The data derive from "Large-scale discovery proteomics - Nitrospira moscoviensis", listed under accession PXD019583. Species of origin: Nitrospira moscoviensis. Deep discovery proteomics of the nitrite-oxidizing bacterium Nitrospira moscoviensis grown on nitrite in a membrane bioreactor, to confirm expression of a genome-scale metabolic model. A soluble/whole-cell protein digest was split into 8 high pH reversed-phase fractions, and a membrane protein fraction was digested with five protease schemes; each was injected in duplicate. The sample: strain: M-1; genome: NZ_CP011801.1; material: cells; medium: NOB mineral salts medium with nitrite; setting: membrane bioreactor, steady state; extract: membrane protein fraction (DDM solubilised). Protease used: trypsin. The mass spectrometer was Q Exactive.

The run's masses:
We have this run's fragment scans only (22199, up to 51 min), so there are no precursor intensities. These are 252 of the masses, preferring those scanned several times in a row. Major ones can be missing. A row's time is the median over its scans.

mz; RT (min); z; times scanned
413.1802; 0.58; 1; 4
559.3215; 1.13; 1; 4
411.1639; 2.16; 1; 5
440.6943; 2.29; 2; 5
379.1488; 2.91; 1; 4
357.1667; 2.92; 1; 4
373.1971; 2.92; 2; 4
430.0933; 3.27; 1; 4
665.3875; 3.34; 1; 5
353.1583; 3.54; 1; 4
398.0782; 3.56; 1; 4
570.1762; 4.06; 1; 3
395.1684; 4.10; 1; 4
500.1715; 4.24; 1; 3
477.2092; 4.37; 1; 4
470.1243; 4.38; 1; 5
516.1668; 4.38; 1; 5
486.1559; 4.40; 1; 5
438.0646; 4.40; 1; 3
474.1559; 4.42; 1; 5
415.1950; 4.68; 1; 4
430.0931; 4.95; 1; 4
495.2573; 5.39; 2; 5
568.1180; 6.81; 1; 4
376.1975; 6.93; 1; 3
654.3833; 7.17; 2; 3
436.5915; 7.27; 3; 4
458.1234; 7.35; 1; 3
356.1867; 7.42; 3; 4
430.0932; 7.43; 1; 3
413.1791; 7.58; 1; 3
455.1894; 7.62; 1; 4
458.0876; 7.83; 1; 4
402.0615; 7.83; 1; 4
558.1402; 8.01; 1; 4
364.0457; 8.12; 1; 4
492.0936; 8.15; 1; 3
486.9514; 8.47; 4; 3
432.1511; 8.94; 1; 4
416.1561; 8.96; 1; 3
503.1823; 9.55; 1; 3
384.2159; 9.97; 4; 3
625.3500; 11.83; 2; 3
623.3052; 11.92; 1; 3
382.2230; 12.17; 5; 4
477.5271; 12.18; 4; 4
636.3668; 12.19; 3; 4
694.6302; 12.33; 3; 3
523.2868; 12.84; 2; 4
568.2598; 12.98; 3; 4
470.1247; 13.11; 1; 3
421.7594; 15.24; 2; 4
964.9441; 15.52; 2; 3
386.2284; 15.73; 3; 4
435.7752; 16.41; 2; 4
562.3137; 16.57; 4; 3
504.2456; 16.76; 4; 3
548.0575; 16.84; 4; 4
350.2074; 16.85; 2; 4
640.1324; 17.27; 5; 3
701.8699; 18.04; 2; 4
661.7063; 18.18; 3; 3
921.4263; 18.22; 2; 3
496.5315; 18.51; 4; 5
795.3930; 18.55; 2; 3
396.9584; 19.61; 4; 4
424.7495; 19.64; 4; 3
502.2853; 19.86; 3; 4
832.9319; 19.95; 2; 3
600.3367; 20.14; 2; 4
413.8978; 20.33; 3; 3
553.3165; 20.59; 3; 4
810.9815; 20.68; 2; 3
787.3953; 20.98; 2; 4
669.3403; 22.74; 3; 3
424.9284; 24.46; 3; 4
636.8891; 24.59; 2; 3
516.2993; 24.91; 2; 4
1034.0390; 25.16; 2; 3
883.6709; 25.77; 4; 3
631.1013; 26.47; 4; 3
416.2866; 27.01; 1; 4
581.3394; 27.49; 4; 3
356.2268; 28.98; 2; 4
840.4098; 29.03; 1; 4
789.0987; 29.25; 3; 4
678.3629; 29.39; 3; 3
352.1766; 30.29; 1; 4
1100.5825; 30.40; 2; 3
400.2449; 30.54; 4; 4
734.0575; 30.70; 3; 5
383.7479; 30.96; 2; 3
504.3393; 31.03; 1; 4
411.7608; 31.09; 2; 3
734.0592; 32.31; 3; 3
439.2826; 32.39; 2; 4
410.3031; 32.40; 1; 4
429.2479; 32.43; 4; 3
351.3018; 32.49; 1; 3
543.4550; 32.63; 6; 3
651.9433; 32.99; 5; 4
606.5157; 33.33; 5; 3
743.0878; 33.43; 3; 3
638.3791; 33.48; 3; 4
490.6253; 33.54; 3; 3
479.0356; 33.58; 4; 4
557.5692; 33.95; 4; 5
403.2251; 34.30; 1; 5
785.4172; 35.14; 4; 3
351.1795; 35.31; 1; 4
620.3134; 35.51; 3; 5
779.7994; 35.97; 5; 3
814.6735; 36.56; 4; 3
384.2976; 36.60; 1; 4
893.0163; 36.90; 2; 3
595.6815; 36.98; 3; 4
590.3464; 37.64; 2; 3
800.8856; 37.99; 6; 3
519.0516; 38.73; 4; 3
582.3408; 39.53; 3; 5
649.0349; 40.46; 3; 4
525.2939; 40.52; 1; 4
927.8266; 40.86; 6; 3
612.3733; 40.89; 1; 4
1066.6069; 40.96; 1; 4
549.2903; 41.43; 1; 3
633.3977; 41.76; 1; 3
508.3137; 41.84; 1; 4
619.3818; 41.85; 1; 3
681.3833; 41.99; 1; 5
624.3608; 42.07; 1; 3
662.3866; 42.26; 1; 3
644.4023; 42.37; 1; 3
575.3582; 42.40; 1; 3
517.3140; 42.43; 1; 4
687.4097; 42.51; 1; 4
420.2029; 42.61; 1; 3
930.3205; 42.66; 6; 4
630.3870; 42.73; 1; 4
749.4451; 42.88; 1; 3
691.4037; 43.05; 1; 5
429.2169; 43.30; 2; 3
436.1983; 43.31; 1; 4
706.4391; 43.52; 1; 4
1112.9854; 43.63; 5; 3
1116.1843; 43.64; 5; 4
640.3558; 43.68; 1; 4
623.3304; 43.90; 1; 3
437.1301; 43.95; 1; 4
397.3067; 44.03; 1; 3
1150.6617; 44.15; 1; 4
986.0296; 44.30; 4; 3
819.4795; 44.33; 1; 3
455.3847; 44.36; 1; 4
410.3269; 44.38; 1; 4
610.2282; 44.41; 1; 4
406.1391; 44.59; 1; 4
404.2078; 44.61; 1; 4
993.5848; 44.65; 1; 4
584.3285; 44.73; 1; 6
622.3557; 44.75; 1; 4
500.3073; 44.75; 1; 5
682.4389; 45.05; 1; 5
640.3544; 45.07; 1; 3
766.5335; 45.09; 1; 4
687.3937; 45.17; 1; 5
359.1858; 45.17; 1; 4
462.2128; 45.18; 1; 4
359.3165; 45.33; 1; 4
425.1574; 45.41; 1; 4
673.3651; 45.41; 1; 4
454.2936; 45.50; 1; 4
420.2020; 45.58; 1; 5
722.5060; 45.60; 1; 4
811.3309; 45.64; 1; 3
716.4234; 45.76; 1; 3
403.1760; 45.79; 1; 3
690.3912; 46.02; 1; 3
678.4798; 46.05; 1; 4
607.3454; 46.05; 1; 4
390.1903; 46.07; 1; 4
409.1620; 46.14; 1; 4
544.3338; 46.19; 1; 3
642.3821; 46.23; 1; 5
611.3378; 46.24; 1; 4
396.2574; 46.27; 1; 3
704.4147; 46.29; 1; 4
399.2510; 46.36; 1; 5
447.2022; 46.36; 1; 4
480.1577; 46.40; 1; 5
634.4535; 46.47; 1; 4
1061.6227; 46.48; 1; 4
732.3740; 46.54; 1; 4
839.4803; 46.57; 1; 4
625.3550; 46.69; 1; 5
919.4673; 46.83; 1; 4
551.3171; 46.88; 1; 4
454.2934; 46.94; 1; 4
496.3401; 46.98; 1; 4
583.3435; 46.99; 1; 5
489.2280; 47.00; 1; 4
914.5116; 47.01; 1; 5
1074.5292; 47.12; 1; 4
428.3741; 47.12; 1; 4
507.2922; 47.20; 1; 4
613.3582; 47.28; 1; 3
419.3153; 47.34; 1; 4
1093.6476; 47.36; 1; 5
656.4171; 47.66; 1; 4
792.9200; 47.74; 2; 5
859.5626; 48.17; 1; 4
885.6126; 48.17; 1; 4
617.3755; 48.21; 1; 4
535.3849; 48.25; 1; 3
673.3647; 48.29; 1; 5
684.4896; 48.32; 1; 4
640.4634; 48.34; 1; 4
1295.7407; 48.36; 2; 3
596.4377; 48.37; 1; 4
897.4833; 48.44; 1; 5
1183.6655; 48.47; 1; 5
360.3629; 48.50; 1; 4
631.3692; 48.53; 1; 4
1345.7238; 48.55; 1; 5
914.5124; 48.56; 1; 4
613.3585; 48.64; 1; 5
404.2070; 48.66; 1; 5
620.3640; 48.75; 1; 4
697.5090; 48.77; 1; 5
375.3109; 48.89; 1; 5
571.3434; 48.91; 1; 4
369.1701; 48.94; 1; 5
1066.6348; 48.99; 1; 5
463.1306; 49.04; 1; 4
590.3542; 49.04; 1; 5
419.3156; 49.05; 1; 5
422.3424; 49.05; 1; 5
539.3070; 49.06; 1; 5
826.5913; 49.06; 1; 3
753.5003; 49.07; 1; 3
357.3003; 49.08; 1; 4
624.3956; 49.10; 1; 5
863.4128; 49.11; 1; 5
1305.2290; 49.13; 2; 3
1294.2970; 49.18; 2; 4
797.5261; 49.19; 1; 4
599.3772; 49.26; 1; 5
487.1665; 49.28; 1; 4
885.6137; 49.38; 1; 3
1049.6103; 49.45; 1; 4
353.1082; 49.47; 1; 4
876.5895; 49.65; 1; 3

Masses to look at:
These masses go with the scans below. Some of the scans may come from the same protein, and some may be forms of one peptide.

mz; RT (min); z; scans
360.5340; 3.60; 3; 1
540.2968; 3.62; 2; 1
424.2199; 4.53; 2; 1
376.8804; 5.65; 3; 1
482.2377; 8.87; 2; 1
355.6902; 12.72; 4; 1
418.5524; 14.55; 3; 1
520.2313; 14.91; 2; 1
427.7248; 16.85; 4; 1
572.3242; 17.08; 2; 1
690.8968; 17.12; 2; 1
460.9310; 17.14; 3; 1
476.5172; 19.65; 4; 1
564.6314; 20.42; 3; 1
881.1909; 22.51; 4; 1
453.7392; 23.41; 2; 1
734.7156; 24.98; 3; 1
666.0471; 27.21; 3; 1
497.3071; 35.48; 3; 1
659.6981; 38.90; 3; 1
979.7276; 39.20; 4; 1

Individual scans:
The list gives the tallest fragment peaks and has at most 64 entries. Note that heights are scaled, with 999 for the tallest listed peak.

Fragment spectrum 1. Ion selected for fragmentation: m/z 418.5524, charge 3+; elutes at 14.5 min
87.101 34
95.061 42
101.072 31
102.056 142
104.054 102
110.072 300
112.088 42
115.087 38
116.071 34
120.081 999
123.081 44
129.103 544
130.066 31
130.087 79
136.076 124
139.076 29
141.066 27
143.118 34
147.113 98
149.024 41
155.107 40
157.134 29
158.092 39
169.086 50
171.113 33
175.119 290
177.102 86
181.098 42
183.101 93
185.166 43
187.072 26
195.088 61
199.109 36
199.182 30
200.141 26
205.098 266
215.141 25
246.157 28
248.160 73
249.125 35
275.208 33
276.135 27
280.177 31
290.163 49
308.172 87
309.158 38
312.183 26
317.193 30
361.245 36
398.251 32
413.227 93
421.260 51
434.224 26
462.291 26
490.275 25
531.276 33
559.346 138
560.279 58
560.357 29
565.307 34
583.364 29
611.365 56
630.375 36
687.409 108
Ranked matches:
1. HGLLSGEFTHR 99%
From: Type II secretion system protein GspN (NITMOv2_2112, A0A0K2GCE7)
Peak annotations: 175.119 y_1 +R, 312.183 y_2 +H, 413.227 y_3 +T, 195.088 b_2 +HG, 308.172 b_3 +L, 421.260 b_4 +L, 565.307 b_6 +SG, 158.092 y_1-NH3, 290.163 b_3-H2O, 490.275 b_5-H2O, 280.177 a_3, 102.056 Imm-E, 110.072 Imm-H, 112.088 Imm-R-NH3, 120.081 Imm-F
Likely interfering peptide: FGAPTITK (2+, m/z 417.74): 147.113 y_1, 205.098 b_2, 248.160 y_2, 276.135 b_3, 361.245 y_3, 462.291 y_4, 559.346 y_5, 687.409 y_7

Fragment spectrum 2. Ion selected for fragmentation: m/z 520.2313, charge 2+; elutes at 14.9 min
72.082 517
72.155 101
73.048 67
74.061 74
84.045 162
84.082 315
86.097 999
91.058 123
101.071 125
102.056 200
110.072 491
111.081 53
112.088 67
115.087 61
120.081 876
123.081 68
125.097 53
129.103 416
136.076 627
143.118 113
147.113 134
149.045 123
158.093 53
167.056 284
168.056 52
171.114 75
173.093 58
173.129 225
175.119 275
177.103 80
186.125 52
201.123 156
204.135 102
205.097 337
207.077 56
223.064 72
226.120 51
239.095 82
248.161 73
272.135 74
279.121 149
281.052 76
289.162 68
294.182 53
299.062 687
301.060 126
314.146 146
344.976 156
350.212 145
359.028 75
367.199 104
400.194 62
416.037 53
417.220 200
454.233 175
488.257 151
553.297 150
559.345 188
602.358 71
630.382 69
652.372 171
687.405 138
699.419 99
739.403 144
Ranked matches: unidentified

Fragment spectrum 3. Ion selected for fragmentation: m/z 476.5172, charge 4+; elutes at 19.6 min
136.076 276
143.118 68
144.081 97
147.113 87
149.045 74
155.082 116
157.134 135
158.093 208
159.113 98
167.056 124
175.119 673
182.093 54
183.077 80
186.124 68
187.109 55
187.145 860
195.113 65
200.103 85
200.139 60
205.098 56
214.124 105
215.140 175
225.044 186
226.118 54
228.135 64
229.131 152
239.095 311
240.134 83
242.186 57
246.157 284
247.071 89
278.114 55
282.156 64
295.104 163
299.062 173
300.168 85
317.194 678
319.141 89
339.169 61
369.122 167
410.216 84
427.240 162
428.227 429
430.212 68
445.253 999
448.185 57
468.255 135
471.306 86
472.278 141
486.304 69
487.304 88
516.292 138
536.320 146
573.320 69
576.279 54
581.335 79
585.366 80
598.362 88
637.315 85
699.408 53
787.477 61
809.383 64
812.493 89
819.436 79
Ranked matches:
1. TLKELNLKFGNEAQAAR 99%
From: Uncharacterized protein (NITMOv2_0954, A0A0K2G8V4)
Peak annotations: 175.119 y_1 +R, 246.157 y_2 +A, 317.194 y_3 +A, 445.253 y_4 +Q, 516.292 y_5 +A, 215.140 b_2 +TL, 472.278 b_4 +KE, 585.366 b_5 +L, 699.408 b_6 +N, 812.493 b_7 +L, 158.093 y_1-NH3, 229.131 y_2-NH3, 300.168 y_3-NH3, 427.240 y_4-H2O, 428.227 y_4-NH3, 187.145 a_2, 200.103 internal AQ, 200.139 internal LN-CO, 205.098 internal FG, 228.135 internal LN, 242.186 internal LK, 319.141 internal FGN, 448.185 internal FGNE

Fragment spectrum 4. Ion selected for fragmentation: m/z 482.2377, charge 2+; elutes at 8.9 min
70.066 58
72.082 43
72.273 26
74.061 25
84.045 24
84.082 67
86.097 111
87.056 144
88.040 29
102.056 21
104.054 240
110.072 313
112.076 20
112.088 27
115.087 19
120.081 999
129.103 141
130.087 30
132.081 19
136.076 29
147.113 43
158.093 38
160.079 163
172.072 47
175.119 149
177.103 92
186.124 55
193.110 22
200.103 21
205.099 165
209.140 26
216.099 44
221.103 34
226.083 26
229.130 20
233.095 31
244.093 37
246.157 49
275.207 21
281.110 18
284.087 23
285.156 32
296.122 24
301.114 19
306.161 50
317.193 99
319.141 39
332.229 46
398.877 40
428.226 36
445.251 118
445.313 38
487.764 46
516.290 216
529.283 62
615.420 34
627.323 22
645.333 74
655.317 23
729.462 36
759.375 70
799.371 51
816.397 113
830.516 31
Against scan 3, the neutral mass is about 939.58 Da lighter. Recurring here: that scan's y_1, y_2, y_3, y_4 and y_5.
Ranked matches:
1. FGNEAQAAR 99%
From: Uncharacterized protein (NITMOv2_0954, A0A0K2G8V4)
Peak annotations: 175.119 y_1 +R, 246.157 y_2 +A, 317.193 y_3 +A, 445.251 y_4 +Q, 516.290 y_5 +A, 645.333 y_6 +E, 759.375 y_7 +N, 816.397 y_8 +G, 205.099 b_2 +FG, 319.141 b_3 +N, 158.093 y_1-NH3, 229.130 y_2-NH3, 428.226 y_4-NH3, 627.323 y_6-H2O, 799.371 y_8-NH3, 177.103 a_2, 172.072 internal GN, 200.103 internal AQ, 216.099 internal NE-CO, 226.083 internal NE-H2O, 244.093 internal NE, 301.114 internal GNE, 84.045 Imm-E-H2O, 87.056 Imm-N, 102.056 Imm-E, 112.088 Imm-R-NH3, 120.081 Imm-F

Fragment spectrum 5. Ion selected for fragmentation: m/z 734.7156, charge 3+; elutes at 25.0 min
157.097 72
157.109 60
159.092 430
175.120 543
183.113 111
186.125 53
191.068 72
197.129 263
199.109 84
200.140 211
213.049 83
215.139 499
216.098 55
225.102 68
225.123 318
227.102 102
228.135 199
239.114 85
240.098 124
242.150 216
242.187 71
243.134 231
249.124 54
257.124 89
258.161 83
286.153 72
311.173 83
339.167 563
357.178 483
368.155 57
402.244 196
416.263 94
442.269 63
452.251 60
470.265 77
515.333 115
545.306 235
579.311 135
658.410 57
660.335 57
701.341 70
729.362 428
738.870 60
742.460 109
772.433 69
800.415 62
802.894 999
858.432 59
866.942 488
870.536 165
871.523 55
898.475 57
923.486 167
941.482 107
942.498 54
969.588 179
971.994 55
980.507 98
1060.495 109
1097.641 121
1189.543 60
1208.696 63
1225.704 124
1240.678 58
Ranked matches:
1. ELNLKFGNEAQAARDELQR 99%
From: Uncharacterized protein (NITMOv2_0954, A0A0K2G8V4)
Peak annotations: 175.120 y_1 +R, 416.263 y_3 +LQ, 545.306 y_4 +E, 660.335 y_5 +D, 579.311 y_10++, 729.362 y_13++ +GNE, 802.894 y_14++ +F, 866.942 y_15++ +K, 923.486 y_16++ +L, 980.507 y_17++ +N, 243.134 b_2 +EL, 357.178 b_3 +N, 470.265 b_4 +L, 157.109 y_1-H2O, 286.153 y_2-NH3, 941.482 y_8-NH3, 858.432 y_15-NH3++, 971.994 y_17-NH3++, 225.123 b_2-H2O, 339.167 b_3-H2O, 452.251 b_4-H2O, 898.475 b_8-H2O, 215.139 a_2, 442.269 a_4, 200.140 internal LN-CO, 228.135 internal LN, 242.187 internal LK
Likely interfering peptide: LQQQVQQVIGGLR (2+, m/z 733.93): 242.150 b_2, 402.244 y_4, 515.333 y_5, 742.460 y_7, 969.588 y_9, 1097.641 y_10, 1225.704 y_11

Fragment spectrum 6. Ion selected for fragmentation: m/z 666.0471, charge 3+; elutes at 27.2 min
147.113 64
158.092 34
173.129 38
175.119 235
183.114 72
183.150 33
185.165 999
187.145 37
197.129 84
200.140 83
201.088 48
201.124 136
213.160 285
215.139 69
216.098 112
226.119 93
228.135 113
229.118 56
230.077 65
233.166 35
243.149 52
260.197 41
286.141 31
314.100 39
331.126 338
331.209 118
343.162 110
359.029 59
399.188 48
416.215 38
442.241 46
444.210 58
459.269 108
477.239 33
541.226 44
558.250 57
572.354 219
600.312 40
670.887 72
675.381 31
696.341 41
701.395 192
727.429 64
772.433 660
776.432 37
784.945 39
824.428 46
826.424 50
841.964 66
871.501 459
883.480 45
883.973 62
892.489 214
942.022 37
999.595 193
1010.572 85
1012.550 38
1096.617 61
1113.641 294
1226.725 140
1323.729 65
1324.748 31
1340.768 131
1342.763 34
Ranked matches:
1. IVTNDLNLNKVAELQGVR 99%
From: TRAM domain-containing protein (NITMOv2_3471, A0A0K2GFY0)
Peak annotations: 175.119 y_1 +R, 331.209 y_3 +GV, 459.269 y_4 +Q, 572.354 y_5 +L, 701.395 y_6 +E, 772.433 y_7 +A, 871.501 y_8 +V, 999.595 y_9 +K, 1113.641 y_10 +N, 1226.725 y_11 +L, 1340.768 y_12 +N, 670.887 y_12++, 727.429 y_13++ +L, 784.945 y_14++ +D, 841.964 y_15++ +N, 892.489 y_16++ +T, 942.022 y_17++ +V, 213.160 b_2 +IV, 158.092 y_1-NH3, 442.241 y_4-NH3, 1096.617 y_10-NH3, 776.432 y_14-NH3++, 883.973 y_16-NH3++, 185.165 a_2, 173.129 internal VT-CO, 183.114 internal VT-H2O, 200.140 internal LN-CO, 201.088 internal AE, 201.124 internal VT, 216.098 internal TN, 228.135 internal LN, 229.118 internal DL, 230.077 internal ND, 331.126 internal TND, 343.162 internal NDL, 444.210 internal TNDL

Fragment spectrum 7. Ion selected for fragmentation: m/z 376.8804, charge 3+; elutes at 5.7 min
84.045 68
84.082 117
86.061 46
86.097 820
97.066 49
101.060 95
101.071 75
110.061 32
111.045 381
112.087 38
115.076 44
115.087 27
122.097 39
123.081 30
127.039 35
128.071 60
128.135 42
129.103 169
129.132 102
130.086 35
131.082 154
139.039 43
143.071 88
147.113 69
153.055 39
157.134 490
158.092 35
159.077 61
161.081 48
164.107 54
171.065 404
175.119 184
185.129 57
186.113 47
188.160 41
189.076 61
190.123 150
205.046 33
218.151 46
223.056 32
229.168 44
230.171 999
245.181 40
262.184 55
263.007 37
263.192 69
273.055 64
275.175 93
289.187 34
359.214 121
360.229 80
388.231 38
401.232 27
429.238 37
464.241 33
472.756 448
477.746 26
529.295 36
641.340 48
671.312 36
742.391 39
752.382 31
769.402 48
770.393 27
Ranked matches:
1. ALSAQNRNVR 99%
From: Uncharacterized protein (NITMOv2_0954, A0A0K2G8V4)
Peak annotations: 175.119 y_1 +R, 388.231 y_3 +NV, 429.238 y_7++, 472.756 y_8++ +S, 529.295 y_9++ +L, 185.129 b_2 +AL, 158.092 y_1-NH3, 769.402 y_6-NH3, 464.241 y_8-NH3++, 157.134 a_2, 84.045 Imm-Q-NH3, 86.097 Imm-L/I, 101.071 Imm-Q, 112.087 Imm-R-NH3

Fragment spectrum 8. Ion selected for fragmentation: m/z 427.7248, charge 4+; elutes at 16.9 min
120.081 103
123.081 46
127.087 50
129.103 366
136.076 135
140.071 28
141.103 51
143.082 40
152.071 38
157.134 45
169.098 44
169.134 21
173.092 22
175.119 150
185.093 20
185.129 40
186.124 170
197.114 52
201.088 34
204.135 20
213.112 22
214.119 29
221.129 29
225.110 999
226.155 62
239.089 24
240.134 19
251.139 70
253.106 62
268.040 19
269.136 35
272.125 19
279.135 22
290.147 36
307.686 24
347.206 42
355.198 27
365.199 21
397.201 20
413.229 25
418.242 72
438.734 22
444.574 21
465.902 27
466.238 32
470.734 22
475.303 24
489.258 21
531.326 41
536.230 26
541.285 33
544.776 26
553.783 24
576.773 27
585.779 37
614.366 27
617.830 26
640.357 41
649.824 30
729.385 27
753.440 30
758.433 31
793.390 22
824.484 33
Ranked matches:
1. NVVPKETFDM[Oxidation]IKDR 99%
From: Uncharacterized protein (NITMOv2_0954, A0A0K2G8V4)
Peak annotations: 175.119 y_1 +R, 290.147 y_2 +D, 418.242 y_3 +K, 531.326 y_4 +I, 793.390 y_6 +DM[Oxidation], 397.201 y_6++, 470.734 y_7++ +F, 585.779 y_9++ +ET, 649.824 y_10++ +K, 465.902 y_11+++ +P, 214.119 b_2 +NV, 614.366 y_5-CH4SO, 365.199 y_6-CH4SO++, 438.734 y_7-CH4SO++, 553.783 y_9-CH4SO++, 576.773 y_9-H2O++, 617.830 y_10-CH4SO++, 186.124 a_2, 355.198 internal PKE, 120.081 Imm-F, 466.238 y_11+++ 13C

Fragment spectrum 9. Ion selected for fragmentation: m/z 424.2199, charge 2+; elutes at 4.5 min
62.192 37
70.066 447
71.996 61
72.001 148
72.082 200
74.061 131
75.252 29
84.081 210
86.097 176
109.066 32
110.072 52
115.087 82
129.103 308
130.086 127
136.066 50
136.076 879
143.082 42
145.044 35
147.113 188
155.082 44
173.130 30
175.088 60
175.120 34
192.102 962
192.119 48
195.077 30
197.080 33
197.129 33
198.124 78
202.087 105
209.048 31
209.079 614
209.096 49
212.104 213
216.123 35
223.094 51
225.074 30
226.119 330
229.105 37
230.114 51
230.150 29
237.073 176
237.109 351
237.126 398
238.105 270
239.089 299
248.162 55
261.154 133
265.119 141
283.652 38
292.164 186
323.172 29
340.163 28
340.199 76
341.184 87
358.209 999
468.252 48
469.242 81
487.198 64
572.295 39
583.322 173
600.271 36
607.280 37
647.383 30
Ranked matches:
1. YTPQPNK 95%
From: Peroxiredoxin (bcp3, A0A0K2GCR5)
Peak annotations: 147.113 y_1 +K, 261.154 y_2 +N, 358.209 y_3 +P, 583.322 y_5 +PQ, 292.164 y_5++, 265.119 b_2 +YT, 129.103 y_1-H2O, 130.086 y_1-NH3, 340.199 y_3-H2O, 341.184 y_3-NH3, 469.242 y_4-NH3, 283.652 y_5-NH3++, 237.126 a_2, 323.172 internal PQP, 340.163 internal QPN, 70.066 Imm-P, 74.061 Imm-T, 84.081 Imm-K-NH3, 136.076 Imm-Y

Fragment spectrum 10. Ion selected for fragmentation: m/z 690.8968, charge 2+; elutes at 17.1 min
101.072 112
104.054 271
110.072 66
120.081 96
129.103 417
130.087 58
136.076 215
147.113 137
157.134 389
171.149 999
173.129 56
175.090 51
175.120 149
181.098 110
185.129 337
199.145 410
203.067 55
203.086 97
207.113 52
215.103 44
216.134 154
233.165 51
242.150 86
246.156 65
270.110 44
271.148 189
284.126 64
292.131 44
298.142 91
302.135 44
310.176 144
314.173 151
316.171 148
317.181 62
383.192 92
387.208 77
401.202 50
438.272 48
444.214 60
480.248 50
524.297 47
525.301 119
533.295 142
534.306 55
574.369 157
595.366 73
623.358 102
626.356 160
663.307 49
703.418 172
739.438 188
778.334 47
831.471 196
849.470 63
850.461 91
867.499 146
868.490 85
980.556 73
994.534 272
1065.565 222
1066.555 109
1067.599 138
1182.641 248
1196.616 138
Ranked matches:
1. VVDSLQLTSKYK 90%
From: Peroxiredoxin (bcp3, A0A0K2GCR5)
Peak annotations: 147.113 y_1 +K, 310.176 y_2 +Y, 438.272 y_3 +K, 525.301 y_4 +S, 626.356 y_5 +T, 739.438 y_6 +L, 867.499 y_7 +Q, 1067.599 y_9 +SL, 534.306 y_9++, 1182.641 y_10 +D, 199.145 b_2 +VV, 314.173 b_3 +D, 401.202 b_4 +S, 129.103 y_1-H2O, 130.087 y_1-NH3, 849.470 y_7-H2O, 850.461 y_7-NH3, 383.192 b_4-H2O, 171.149 a_2, 284.126 internal VDS-H2O, 302.135 internal VDS, 317.181 internal TSK, 480.248 internal TSKY, 101.072 Imm-Q, 136.076 Imm-Y
Likely interfering peptide: ALMAYQESLKAR (2+, m/z 690.87): 175.120 y_1, 185.129 b_2, 246.156 y_2, 316.171 b_3, 387.208 b_4, 574.369 y_5, 831.471 y_7, 994.534 y_8, 1065.565 y_9, 1196.616 y_10

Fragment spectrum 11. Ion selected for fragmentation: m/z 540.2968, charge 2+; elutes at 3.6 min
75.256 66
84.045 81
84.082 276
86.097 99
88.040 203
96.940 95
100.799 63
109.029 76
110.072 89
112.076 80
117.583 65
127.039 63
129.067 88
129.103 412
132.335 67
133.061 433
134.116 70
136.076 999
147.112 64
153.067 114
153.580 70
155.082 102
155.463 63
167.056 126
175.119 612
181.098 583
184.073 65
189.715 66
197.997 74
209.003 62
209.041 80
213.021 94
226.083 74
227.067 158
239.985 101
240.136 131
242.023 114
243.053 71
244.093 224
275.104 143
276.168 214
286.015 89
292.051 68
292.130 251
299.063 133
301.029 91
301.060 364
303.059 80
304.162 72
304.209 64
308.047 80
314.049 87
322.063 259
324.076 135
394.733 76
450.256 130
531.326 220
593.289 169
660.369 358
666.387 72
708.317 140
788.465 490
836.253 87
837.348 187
Ranked matches:
1. YQKELKDR 95%
From: Uncharacterized protein (NITMOv2_0954, A0A0K2G8V4)
Peak annotations: 175.119 y_1 +R, 531.326 y_4 +LKD, 660.369 y_5 +E, 788.465 y_6 +K, 394.733 y_6++, 292.130 b_2 +YQ, 450.256 y_7-NH3++, 275.104 b_2-NH3, 84.045 Imm-E-H2O, 84.082 Imm-K-NH3, 86.097 Imm-L/I, 88.040 Imm-D, 136.076 Imm-Y

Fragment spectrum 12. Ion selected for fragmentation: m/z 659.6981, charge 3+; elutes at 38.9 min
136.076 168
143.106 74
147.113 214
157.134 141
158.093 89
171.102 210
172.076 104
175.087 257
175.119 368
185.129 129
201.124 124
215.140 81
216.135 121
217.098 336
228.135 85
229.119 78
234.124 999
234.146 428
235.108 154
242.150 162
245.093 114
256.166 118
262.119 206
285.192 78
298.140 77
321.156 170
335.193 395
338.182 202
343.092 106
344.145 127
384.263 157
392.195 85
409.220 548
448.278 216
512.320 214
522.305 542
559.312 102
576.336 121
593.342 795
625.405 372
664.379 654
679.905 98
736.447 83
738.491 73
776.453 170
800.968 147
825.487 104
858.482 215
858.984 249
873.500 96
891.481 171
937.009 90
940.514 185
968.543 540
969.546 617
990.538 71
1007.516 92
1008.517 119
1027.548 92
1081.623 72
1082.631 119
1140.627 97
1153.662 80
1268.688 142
Ranked matches:
1. NFDELLRVVDSLQLTSK 99%
From: Peroxiredoxin (bcp3, A0A0K2GCR5)
Peak annotations: 147.113 y_1 +K, 234.146 y_2 +S, 335.193 y_3 +T, 448.278 y_4 +L, 576.336 y_5 +Q, 776.453 y_7 +SL, 891.481 y_8 +D, 679.905 y_12++, 736.447 y_13++ +L, 800.968 y_14++ +E, 858.482 y_15++ +D, 262.119 b_2 +NF, 216.135 y_2-H2O, 559.312 y_5-NH3, 245.093 b_2-NH3, 234.124 a_2, 512.320 internal ELLR, 858.984 y_15++ 13C

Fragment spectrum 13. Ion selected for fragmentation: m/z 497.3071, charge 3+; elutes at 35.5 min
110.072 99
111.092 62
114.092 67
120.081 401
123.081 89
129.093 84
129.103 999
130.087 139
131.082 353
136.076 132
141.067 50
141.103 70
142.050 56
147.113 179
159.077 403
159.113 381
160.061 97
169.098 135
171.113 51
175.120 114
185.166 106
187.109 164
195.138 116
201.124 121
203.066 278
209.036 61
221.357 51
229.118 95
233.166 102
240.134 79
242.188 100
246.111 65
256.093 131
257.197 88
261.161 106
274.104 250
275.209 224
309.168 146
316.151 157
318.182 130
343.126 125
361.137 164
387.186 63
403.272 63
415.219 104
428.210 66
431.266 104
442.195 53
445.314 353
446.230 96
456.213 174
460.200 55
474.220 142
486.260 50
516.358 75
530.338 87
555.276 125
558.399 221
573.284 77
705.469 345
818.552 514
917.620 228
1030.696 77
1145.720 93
Ranked matches:
1. VSASDLVLFLGLKK 99%
From: Uncharacterized protein (NITMOv2_0954, A0A0K2G8V4)
Peak annotations: 147.113 y_1 +K, 275.209 y_2 +K, 445.314 y_4 +GL, 558.399 y_5 +L, 705.469 y_6 +F, 818.552 y_7 +L, 917.620 y_8 +V, 1030.696 y_9 +L, 1145.720 y_10 +D, 187.109 b_2 +VS, 460.200 b_5 +ASD, 573.284 b_6 +L, 129.103 y_1-H2O, 130.087 y_1-NH3, 257.197 y_2-H2O, 169.098 b_2-H2O, 240.134 b_3-H2O, 442.195 b_5-H2O, 555.276 b_6-H2O, 159.113 a_2, 246.111 internal SAS, 256.093 internal ASD-H2O, 274.104 internal ASD, 316.151 internal SDL, 318.182 internal FLG, 361.137 internal SASD, 387.186 internal ASDL, 415.219 internal SDLV, 431.266 internal LFLG, 120.081 Imm-F

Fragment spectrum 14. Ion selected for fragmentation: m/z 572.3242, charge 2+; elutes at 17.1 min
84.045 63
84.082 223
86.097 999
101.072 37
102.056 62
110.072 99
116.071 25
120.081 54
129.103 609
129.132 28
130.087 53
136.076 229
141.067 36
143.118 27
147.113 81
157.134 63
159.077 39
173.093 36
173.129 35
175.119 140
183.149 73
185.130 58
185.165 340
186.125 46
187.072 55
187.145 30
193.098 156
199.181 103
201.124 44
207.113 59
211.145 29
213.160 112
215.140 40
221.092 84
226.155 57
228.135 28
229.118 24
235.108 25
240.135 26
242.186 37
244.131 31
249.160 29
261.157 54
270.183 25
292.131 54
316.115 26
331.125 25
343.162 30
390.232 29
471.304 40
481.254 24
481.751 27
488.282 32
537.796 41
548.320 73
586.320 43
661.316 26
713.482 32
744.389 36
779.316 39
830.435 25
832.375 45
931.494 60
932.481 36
Against scan 6, this peptide measures about 852.49 Da lighter. Shared peaks include that scan's b_2. Moved by the same mass: that scan's y_9 to 147.113 (y_1 here), y_10 to 261.157 (y_2 here), y_12 to 488.282 (y_4 here).
Ranked matches:
1. IVTNDLNLNK 99%
From: TRAM domain-containing protein (NITMOv2_3471, A0A0K2GFY0)
Peak annotations: 147.113 y_1 +K, 261.157 y_2 +N, 488.282 y_4 +NL, 830.435 y_7 +NDL, 931.494 y_8 +T, 213.160 b_2 +IV, 129.103 y_1-H2O, 130.087 y_1-NH3, 244.131 y_2-NH3, 185.165 a_2, 331.125 internal TND, 343.162 internal NDL, 84.082 Imm-K-NH3, 86.097 Imm-L/I

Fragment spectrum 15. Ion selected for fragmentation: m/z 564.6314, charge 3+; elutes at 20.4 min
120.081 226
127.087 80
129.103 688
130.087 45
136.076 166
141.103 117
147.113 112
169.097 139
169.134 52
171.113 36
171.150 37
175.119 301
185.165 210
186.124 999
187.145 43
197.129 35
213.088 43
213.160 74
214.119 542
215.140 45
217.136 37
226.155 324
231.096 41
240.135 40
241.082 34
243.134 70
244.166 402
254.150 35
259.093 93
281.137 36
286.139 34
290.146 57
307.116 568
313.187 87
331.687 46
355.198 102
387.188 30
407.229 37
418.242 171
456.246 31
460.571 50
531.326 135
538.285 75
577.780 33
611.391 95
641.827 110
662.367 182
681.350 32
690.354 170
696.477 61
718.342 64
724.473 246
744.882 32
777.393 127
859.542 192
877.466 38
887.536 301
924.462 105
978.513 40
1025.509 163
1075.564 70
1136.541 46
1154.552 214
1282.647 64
Against scan 8, this peptide measures about 16.00 Da lighter. The peaks in common include that scan's b_2, y_1, y_2, y_3 and y_4. Moved by the same mass, divided by the ion's charge: scan 8's y_6 to 777.393, y_9++ to 577.780, y_10++ to 641.827, y_11+++ to 460.571.
Ranked matches:
1. NVVPKETFDMIKDR 99%
From: Uncharacterized protein (NITMOv2_0954, A0A0K2G8V4)
Peak annotations: 175.119 y_1 +R, 290.146 y_2 +D, 418.242 y_3 +K, 531.326 y_4 +I, 662.367 y_5 +M, 331.687 y_5++, 777.393 y_6 +D, 924.462 y_7 +F, 1025.509 y_8 +T, 1154.552 y_9 +E, 577.780 y_9++, 1282.647 y_10 +K, 641.827 y_10++, 690.354 y_11++ +P, 460.571 y_11+++, 214.119 b_2 +NV, 313.187 b_3 +V, 1136.541 y_9-H2O, 681.350 y_11-H2O++, 186.124 a_2, 169.134 internal VP-CO, 197.129 internal VP, 213.088 internal ET-H2O, 226.155 internal PK, 231.096 internal ET, 355.198 internal PKE, 456.246 internal PKET, 718.342 internal PKETFD, 120.081 Imm-F

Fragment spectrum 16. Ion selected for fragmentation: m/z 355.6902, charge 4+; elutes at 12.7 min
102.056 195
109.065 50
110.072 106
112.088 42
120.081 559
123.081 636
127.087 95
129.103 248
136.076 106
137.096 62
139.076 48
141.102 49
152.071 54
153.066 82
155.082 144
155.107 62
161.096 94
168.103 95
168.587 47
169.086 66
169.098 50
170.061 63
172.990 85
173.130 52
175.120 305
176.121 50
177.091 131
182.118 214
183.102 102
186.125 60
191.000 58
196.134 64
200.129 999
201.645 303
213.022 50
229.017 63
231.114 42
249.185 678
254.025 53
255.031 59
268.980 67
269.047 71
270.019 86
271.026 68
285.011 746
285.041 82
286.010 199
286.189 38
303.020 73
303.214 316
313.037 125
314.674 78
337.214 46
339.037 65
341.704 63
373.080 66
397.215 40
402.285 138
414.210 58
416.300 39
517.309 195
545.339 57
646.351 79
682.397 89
Ranked matches:
1. NVRQEFEDVKR 99%
From: Uncharacterized protein (NITMOv2_0954, A0A0K2G8V4)
Peak annotations: 175.120 y_1 +R, 303.214 y_2 +K, 402.285 y_3 +V, 201.645 y_3++, 517.309 y_4 +D, 646.351 y_5 +E, 397.215 y_6++ +F, 286.189 y_2-NH3, 314.674 y_5-H2O++, 186.125 a_2, 414.210 internal RQE, 102.056 Imm-E, 112.088 Imm-R-NH3, 120.081 Imm-F

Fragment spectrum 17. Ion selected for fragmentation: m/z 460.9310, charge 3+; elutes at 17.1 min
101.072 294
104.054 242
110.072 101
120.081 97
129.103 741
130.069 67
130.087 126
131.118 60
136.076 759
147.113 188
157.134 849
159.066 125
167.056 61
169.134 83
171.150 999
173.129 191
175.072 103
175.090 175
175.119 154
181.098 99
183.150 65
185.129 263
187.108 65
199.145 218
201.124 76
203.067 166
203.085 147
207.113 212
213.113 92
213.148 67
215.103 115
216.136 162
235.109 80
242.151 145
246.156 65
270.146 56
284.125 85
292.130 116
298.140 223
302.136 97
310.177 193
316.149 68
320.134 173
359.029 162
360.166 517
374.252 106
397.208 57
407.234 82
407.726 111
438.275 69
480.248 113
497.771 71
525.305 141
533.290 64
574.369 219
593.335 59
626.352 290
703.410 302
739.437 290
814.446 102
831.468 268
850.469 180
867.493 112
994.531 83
The same neutral mass as scan 10, at another charge and at about the same time. The peaks in common include scan 10's b_2, y_1, y_2, y_3, y_4, y_5, y_6 and y_7.
Ranked matches:
1. VVDSLQLTSKYK 99%
From: Peroxiredoxin (bcp3, A0A0K2GCR5)
Peak annotations: 147.113 y_1 +K, 310.177 y_2 +Y, 438.275 y_3 +K, 525.305 y_4 +S, 626.352 y_5 +T, 739.437 y_6 +L, 867.493 y_7 +Q, 199.145 b_2 +VV, 129.103 y_1-H2O, 130.087 y_1-NH3, 850.469 y_7-NH3, 171.150 a_2, 284.125 internal VDS-H2O, 298.140 internal DSL-H2O, 302.136 internal VDS, 316.149 internal DSL, 480.248 internal TSKY, 101.072 Imm-Q, 136.076 Imm-Y

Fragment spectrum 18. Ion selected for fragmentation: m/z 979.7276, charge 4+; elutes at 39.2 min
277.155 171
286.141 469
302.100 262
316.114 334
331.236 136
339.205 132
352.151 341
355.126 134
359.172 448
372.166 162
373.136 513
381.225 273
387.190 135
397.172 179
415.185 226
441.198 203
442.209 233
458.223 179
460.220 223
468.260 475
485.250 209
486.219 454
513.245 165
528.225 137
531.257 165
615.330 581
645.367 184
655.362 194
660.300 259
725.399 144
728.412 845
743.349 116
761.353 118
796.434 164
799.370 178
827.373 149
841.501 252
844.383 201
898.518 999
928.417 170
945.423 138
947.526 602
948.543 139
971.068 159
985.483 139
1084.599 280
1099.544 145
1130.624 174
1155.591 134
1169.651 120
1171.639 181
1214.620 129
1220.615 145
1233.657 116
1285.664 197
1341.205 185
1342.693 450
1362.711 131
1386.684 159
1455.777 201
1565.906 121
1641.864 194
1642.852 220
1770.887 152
Ranked matches:
1. LGDEAPNFTAETTEGTINFHEWLGNSWGILFSHPK 99%
From: Peroxiredoxin (bcp3, A0A0K2GCR5)
Peak annotations: 381.225 y_3 +HPK, 468.260 y_4 +S, 615.330 y_5 +F, 728.412 y_6 +L, 841.501 y_7 +I, 898.518 y_8 +G, 1084.599 y_9 +W, 1171.639 y_10 +S, 1285.664 y_11 +N, 1342.693 y_12 +G, 1455.777 y_13 +L, 1641.864 y_14 +W, 1770.887 y_15 +E, 1220.615 y_21++, 286.141 b_3 +LGD, 415.185 b_4 +E, 486.219 b_5 +A, 844.383 b_8 +PNF, 945.423 b_9 +T, 397.172 b_4-H2O, 827.373 b_8-NH3, 928.417 b_9-NH3, 387.190 a_4, 458.223 a_5, 302.100 internal GDE, 316.114 internal DEA, 359.172 internal PNF, 372.166 internal FSH, 373.136 internal GDEA, 460.220 internal PNFT, 485.250 internal LFSH, 528.225 internal NFHE, 531.257 internal PNFTA, 660.300 internal PNFTAE

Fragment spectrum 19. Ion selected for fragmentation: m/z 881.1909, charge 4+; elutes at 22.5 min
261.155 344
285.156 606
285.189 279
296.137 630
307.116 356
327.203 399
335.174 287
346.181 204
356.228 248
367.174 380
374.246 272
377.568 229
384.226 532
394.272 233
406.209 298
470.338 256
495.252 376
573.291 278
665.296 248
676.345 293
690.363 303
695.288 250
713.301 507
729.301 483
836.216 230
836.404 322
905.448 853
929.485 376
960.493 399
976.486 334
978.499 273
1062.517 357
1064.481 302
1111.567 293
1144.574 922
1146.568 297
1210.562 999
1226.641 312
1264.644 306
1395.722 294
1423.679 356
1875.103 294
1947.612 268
Ranked matches:
1. SHAAGGM[Oxidation]TPPAALTPSHAPSVPAPSAPAAGSAAMNINK 90%
From: Uncharacterized protein (NITMOv2_0954, A0A0K2G8V4)
Peak annotations: 261.155 y_2 +NK, 374.246 y_3 +I, 690.363 y_6 +AMN, 905.448 y_9 +GSA, 976.486 y_10 +A, 1144.574 y_12 +PA, 1264.644 y_27++, 296.137 b_3 +SHA, 367.174 b_4 +A, 729.301 b_8, 836.404 b_18++, 356.228 y_3-H2O

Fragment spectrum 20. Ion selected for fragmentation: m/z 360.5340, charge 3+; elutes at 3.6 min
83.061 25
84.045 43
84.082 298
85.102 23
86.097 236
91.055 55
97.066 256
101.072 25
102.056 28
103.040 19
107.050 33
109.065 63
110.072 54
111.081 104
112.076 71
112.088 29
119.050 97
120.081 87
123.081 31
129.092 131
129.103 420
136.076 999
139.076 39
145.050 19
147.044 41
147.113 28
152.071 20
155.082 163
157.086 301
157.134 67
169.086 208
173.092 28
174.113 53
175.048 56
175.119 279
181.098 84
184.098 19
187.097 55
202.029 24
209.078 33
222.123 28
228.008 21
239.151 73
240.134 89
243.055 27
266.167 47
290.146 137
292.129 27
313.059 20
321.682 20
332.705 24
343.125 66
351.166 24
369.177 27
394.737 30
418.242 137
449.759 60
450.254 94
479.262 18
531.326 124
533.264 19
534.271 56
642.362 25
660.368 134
The same neutral mass as scan 11, in a different charge state and at about the same time. Shared peaks include that scan's b_2, y_1, y_4, y_5 and y_6++.
Ranked matches:
1. YQKELKDR 99%
From: Uncharacterized protein (NITMOv2_0954, A0A0K2G8V4)
Peak annotations: 175.119 y_1 +R, 290.146 y_2 +D, 418.242 y_3 +K, 531.326 y_4 +L, 266.167 y_4++, 660.368 y_5 +E, 394.737 y_6++ +K, 292.129 b_2 +YQ, 642.362 y_5-H2O, 321.682 y_5-H2O++, 449.759 y_7-H2O++, 450.254 y_7-NH3++, 84.045 Imm-E-H2O, 84.082 Imm-K-NH3, 86.097 Imm-L/I, 101.072 Imm-Q, 102.056 Imm-E, 112.088 Imm-R-NH3, 136.076 Imm-Y

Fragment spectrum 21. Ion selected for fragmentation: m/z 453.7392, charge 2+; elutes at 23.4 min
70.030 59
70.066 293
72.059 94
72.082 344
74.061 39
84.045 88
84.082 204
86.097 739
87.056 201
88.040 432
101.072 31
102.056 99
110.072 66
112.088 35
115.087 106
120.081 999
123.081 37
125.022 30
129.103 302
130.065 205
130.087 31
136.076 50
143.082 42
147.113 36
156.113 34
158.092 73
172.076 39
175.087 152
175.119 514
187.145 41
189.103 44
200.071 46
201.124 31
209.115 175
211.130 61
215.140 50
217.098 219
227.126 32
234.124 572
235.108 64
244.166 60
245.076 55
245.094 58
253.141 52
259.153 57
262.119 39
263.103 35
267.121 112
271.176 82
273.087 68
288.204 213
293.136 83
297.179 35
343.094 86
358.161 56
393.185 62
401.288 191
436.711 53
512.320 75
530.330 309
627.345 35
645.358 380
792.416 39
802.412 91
Ranked matches:
1. NFDELLR 99%
From: Peroxiredoxin (bcp3, A0A0K2GCR5)
Peak annotations: 175.119 y_1 +R, 288.204 y_2 +L, 401.288 y_3 +L, 530.330 y_4 +E, 645.358 y_5 +D, 262.119 b_2 +NF, 158.092 y_1-NH3, 271.176 y_2-NH3, 512.320 y_4-H2O, 627.345 y_5-H2O, 245.094 b_2-NH3, 87.056 a_1, 234.124 a_2, 235.108 internal FD-CO, 245.076 internal DE, 263.103 internal FD, 358.161 internal DEL, 84.045 Imm-E-H2O, 86.097 Imm-L/I, 88.040 Imm-D, 102.056 Imm-E, 112.088 Imm-R-NH3, 120.081 Imm-F

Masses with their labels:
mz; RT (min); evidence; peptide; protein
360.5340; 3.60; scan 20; YQKELKDR; Uncharacterized protein (A0A0K2G8V4)
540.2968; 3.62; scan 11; YQKELKDR; Uncharacterized protein (A0A0K2G8V4)
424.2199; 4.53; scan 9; YTPQPNK; bcp3
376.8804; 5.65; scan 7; ALSAQNRNVR; Uncharacterized protein (A0A0K2G8V4)
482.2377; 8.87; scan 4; FGNEAQAAR; Uncharacterized protein (A0A0K2G8V4)
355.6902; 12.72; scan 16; NVRQEFEDVKR; Uncharacterized protein (A0A0K2G8V4)
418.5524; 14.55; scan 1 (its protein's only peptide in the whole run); HGLLSGEFTHR; Type II secretion system protein GspN (A0A0K2GCE7) (rests on one peptide)
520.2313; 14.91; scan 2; not assigned; -
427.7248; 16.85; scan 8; NVVPKETFDM[Oxidation]IKDR; Uncharacterized protein (A0A0K2G8V4)
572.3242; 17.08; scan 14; IVTNDLNLNK; TRAM domain-containing protein (A0A0K2GFY0)
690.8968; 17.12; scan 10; VVDSLQLTSKYK; bcp3
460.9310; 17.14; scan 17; VVDSLQLTSKYK; bcp3
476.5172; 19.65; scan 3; TLKELNLKFGNEAQAAR; Uncharacterized protein (A0A0K2G8V4)
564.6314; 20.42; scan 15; NVVPKETFDMIKDR; Uncharacterized protein (A0A0K2G8V4)
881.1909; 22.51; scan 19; SHAAGGM[Oxidation]TPPAALTPSHAPSVPAPSAPAAGSAAMNINK; Uncharacterized protein (A0A0K2G8V4)
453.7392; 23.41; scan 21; NFDELLR; bcp3
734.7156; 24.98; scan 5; ELNLKFGNEAQAARDELQR; Uncharacterized protein (A0A0K2G8V4)
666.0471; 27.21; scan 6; IVTNDLNLNKVAELQGVR; TRAM domain-containing protein (A0A0K2GFY0)
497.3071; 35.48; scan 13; VSASDLVLFLGLKK; Uncharacterized protein (A0A0K2G8V4)
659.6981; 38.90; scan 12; NFDELLRVVDSLQLTSK; bcp3
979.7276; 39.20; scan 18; LGDEAPNFTAETTEGTINFHEWLGNSWGILFSHPK; bcp3

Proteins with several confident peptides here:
- Scans 3, 4, 5, 7, 8, 11, 13, 15, 16, 19 and 20: 9 peptides of Uncharacterized protein (NITMOv2_0954, A0A0K2G8V4). These scans cover residues 55-76, 101-118, 130-189 and 211-224 of its 229 residues.
- Scans 6 and 14: 2 peptides of TRAM domain-containing protein (NITMOv2_3471, A0A0K2GFY0). These scans cover residues 232-249 of its 341 residues.
- Scans 9, 10, 12, 17, 18 and 21: 5 peptides of Peroxiredoxin (bcp3, A0A0K2GCR5). These scans cover residues 5-39, 146-164 and 205-211 of its 211 residues.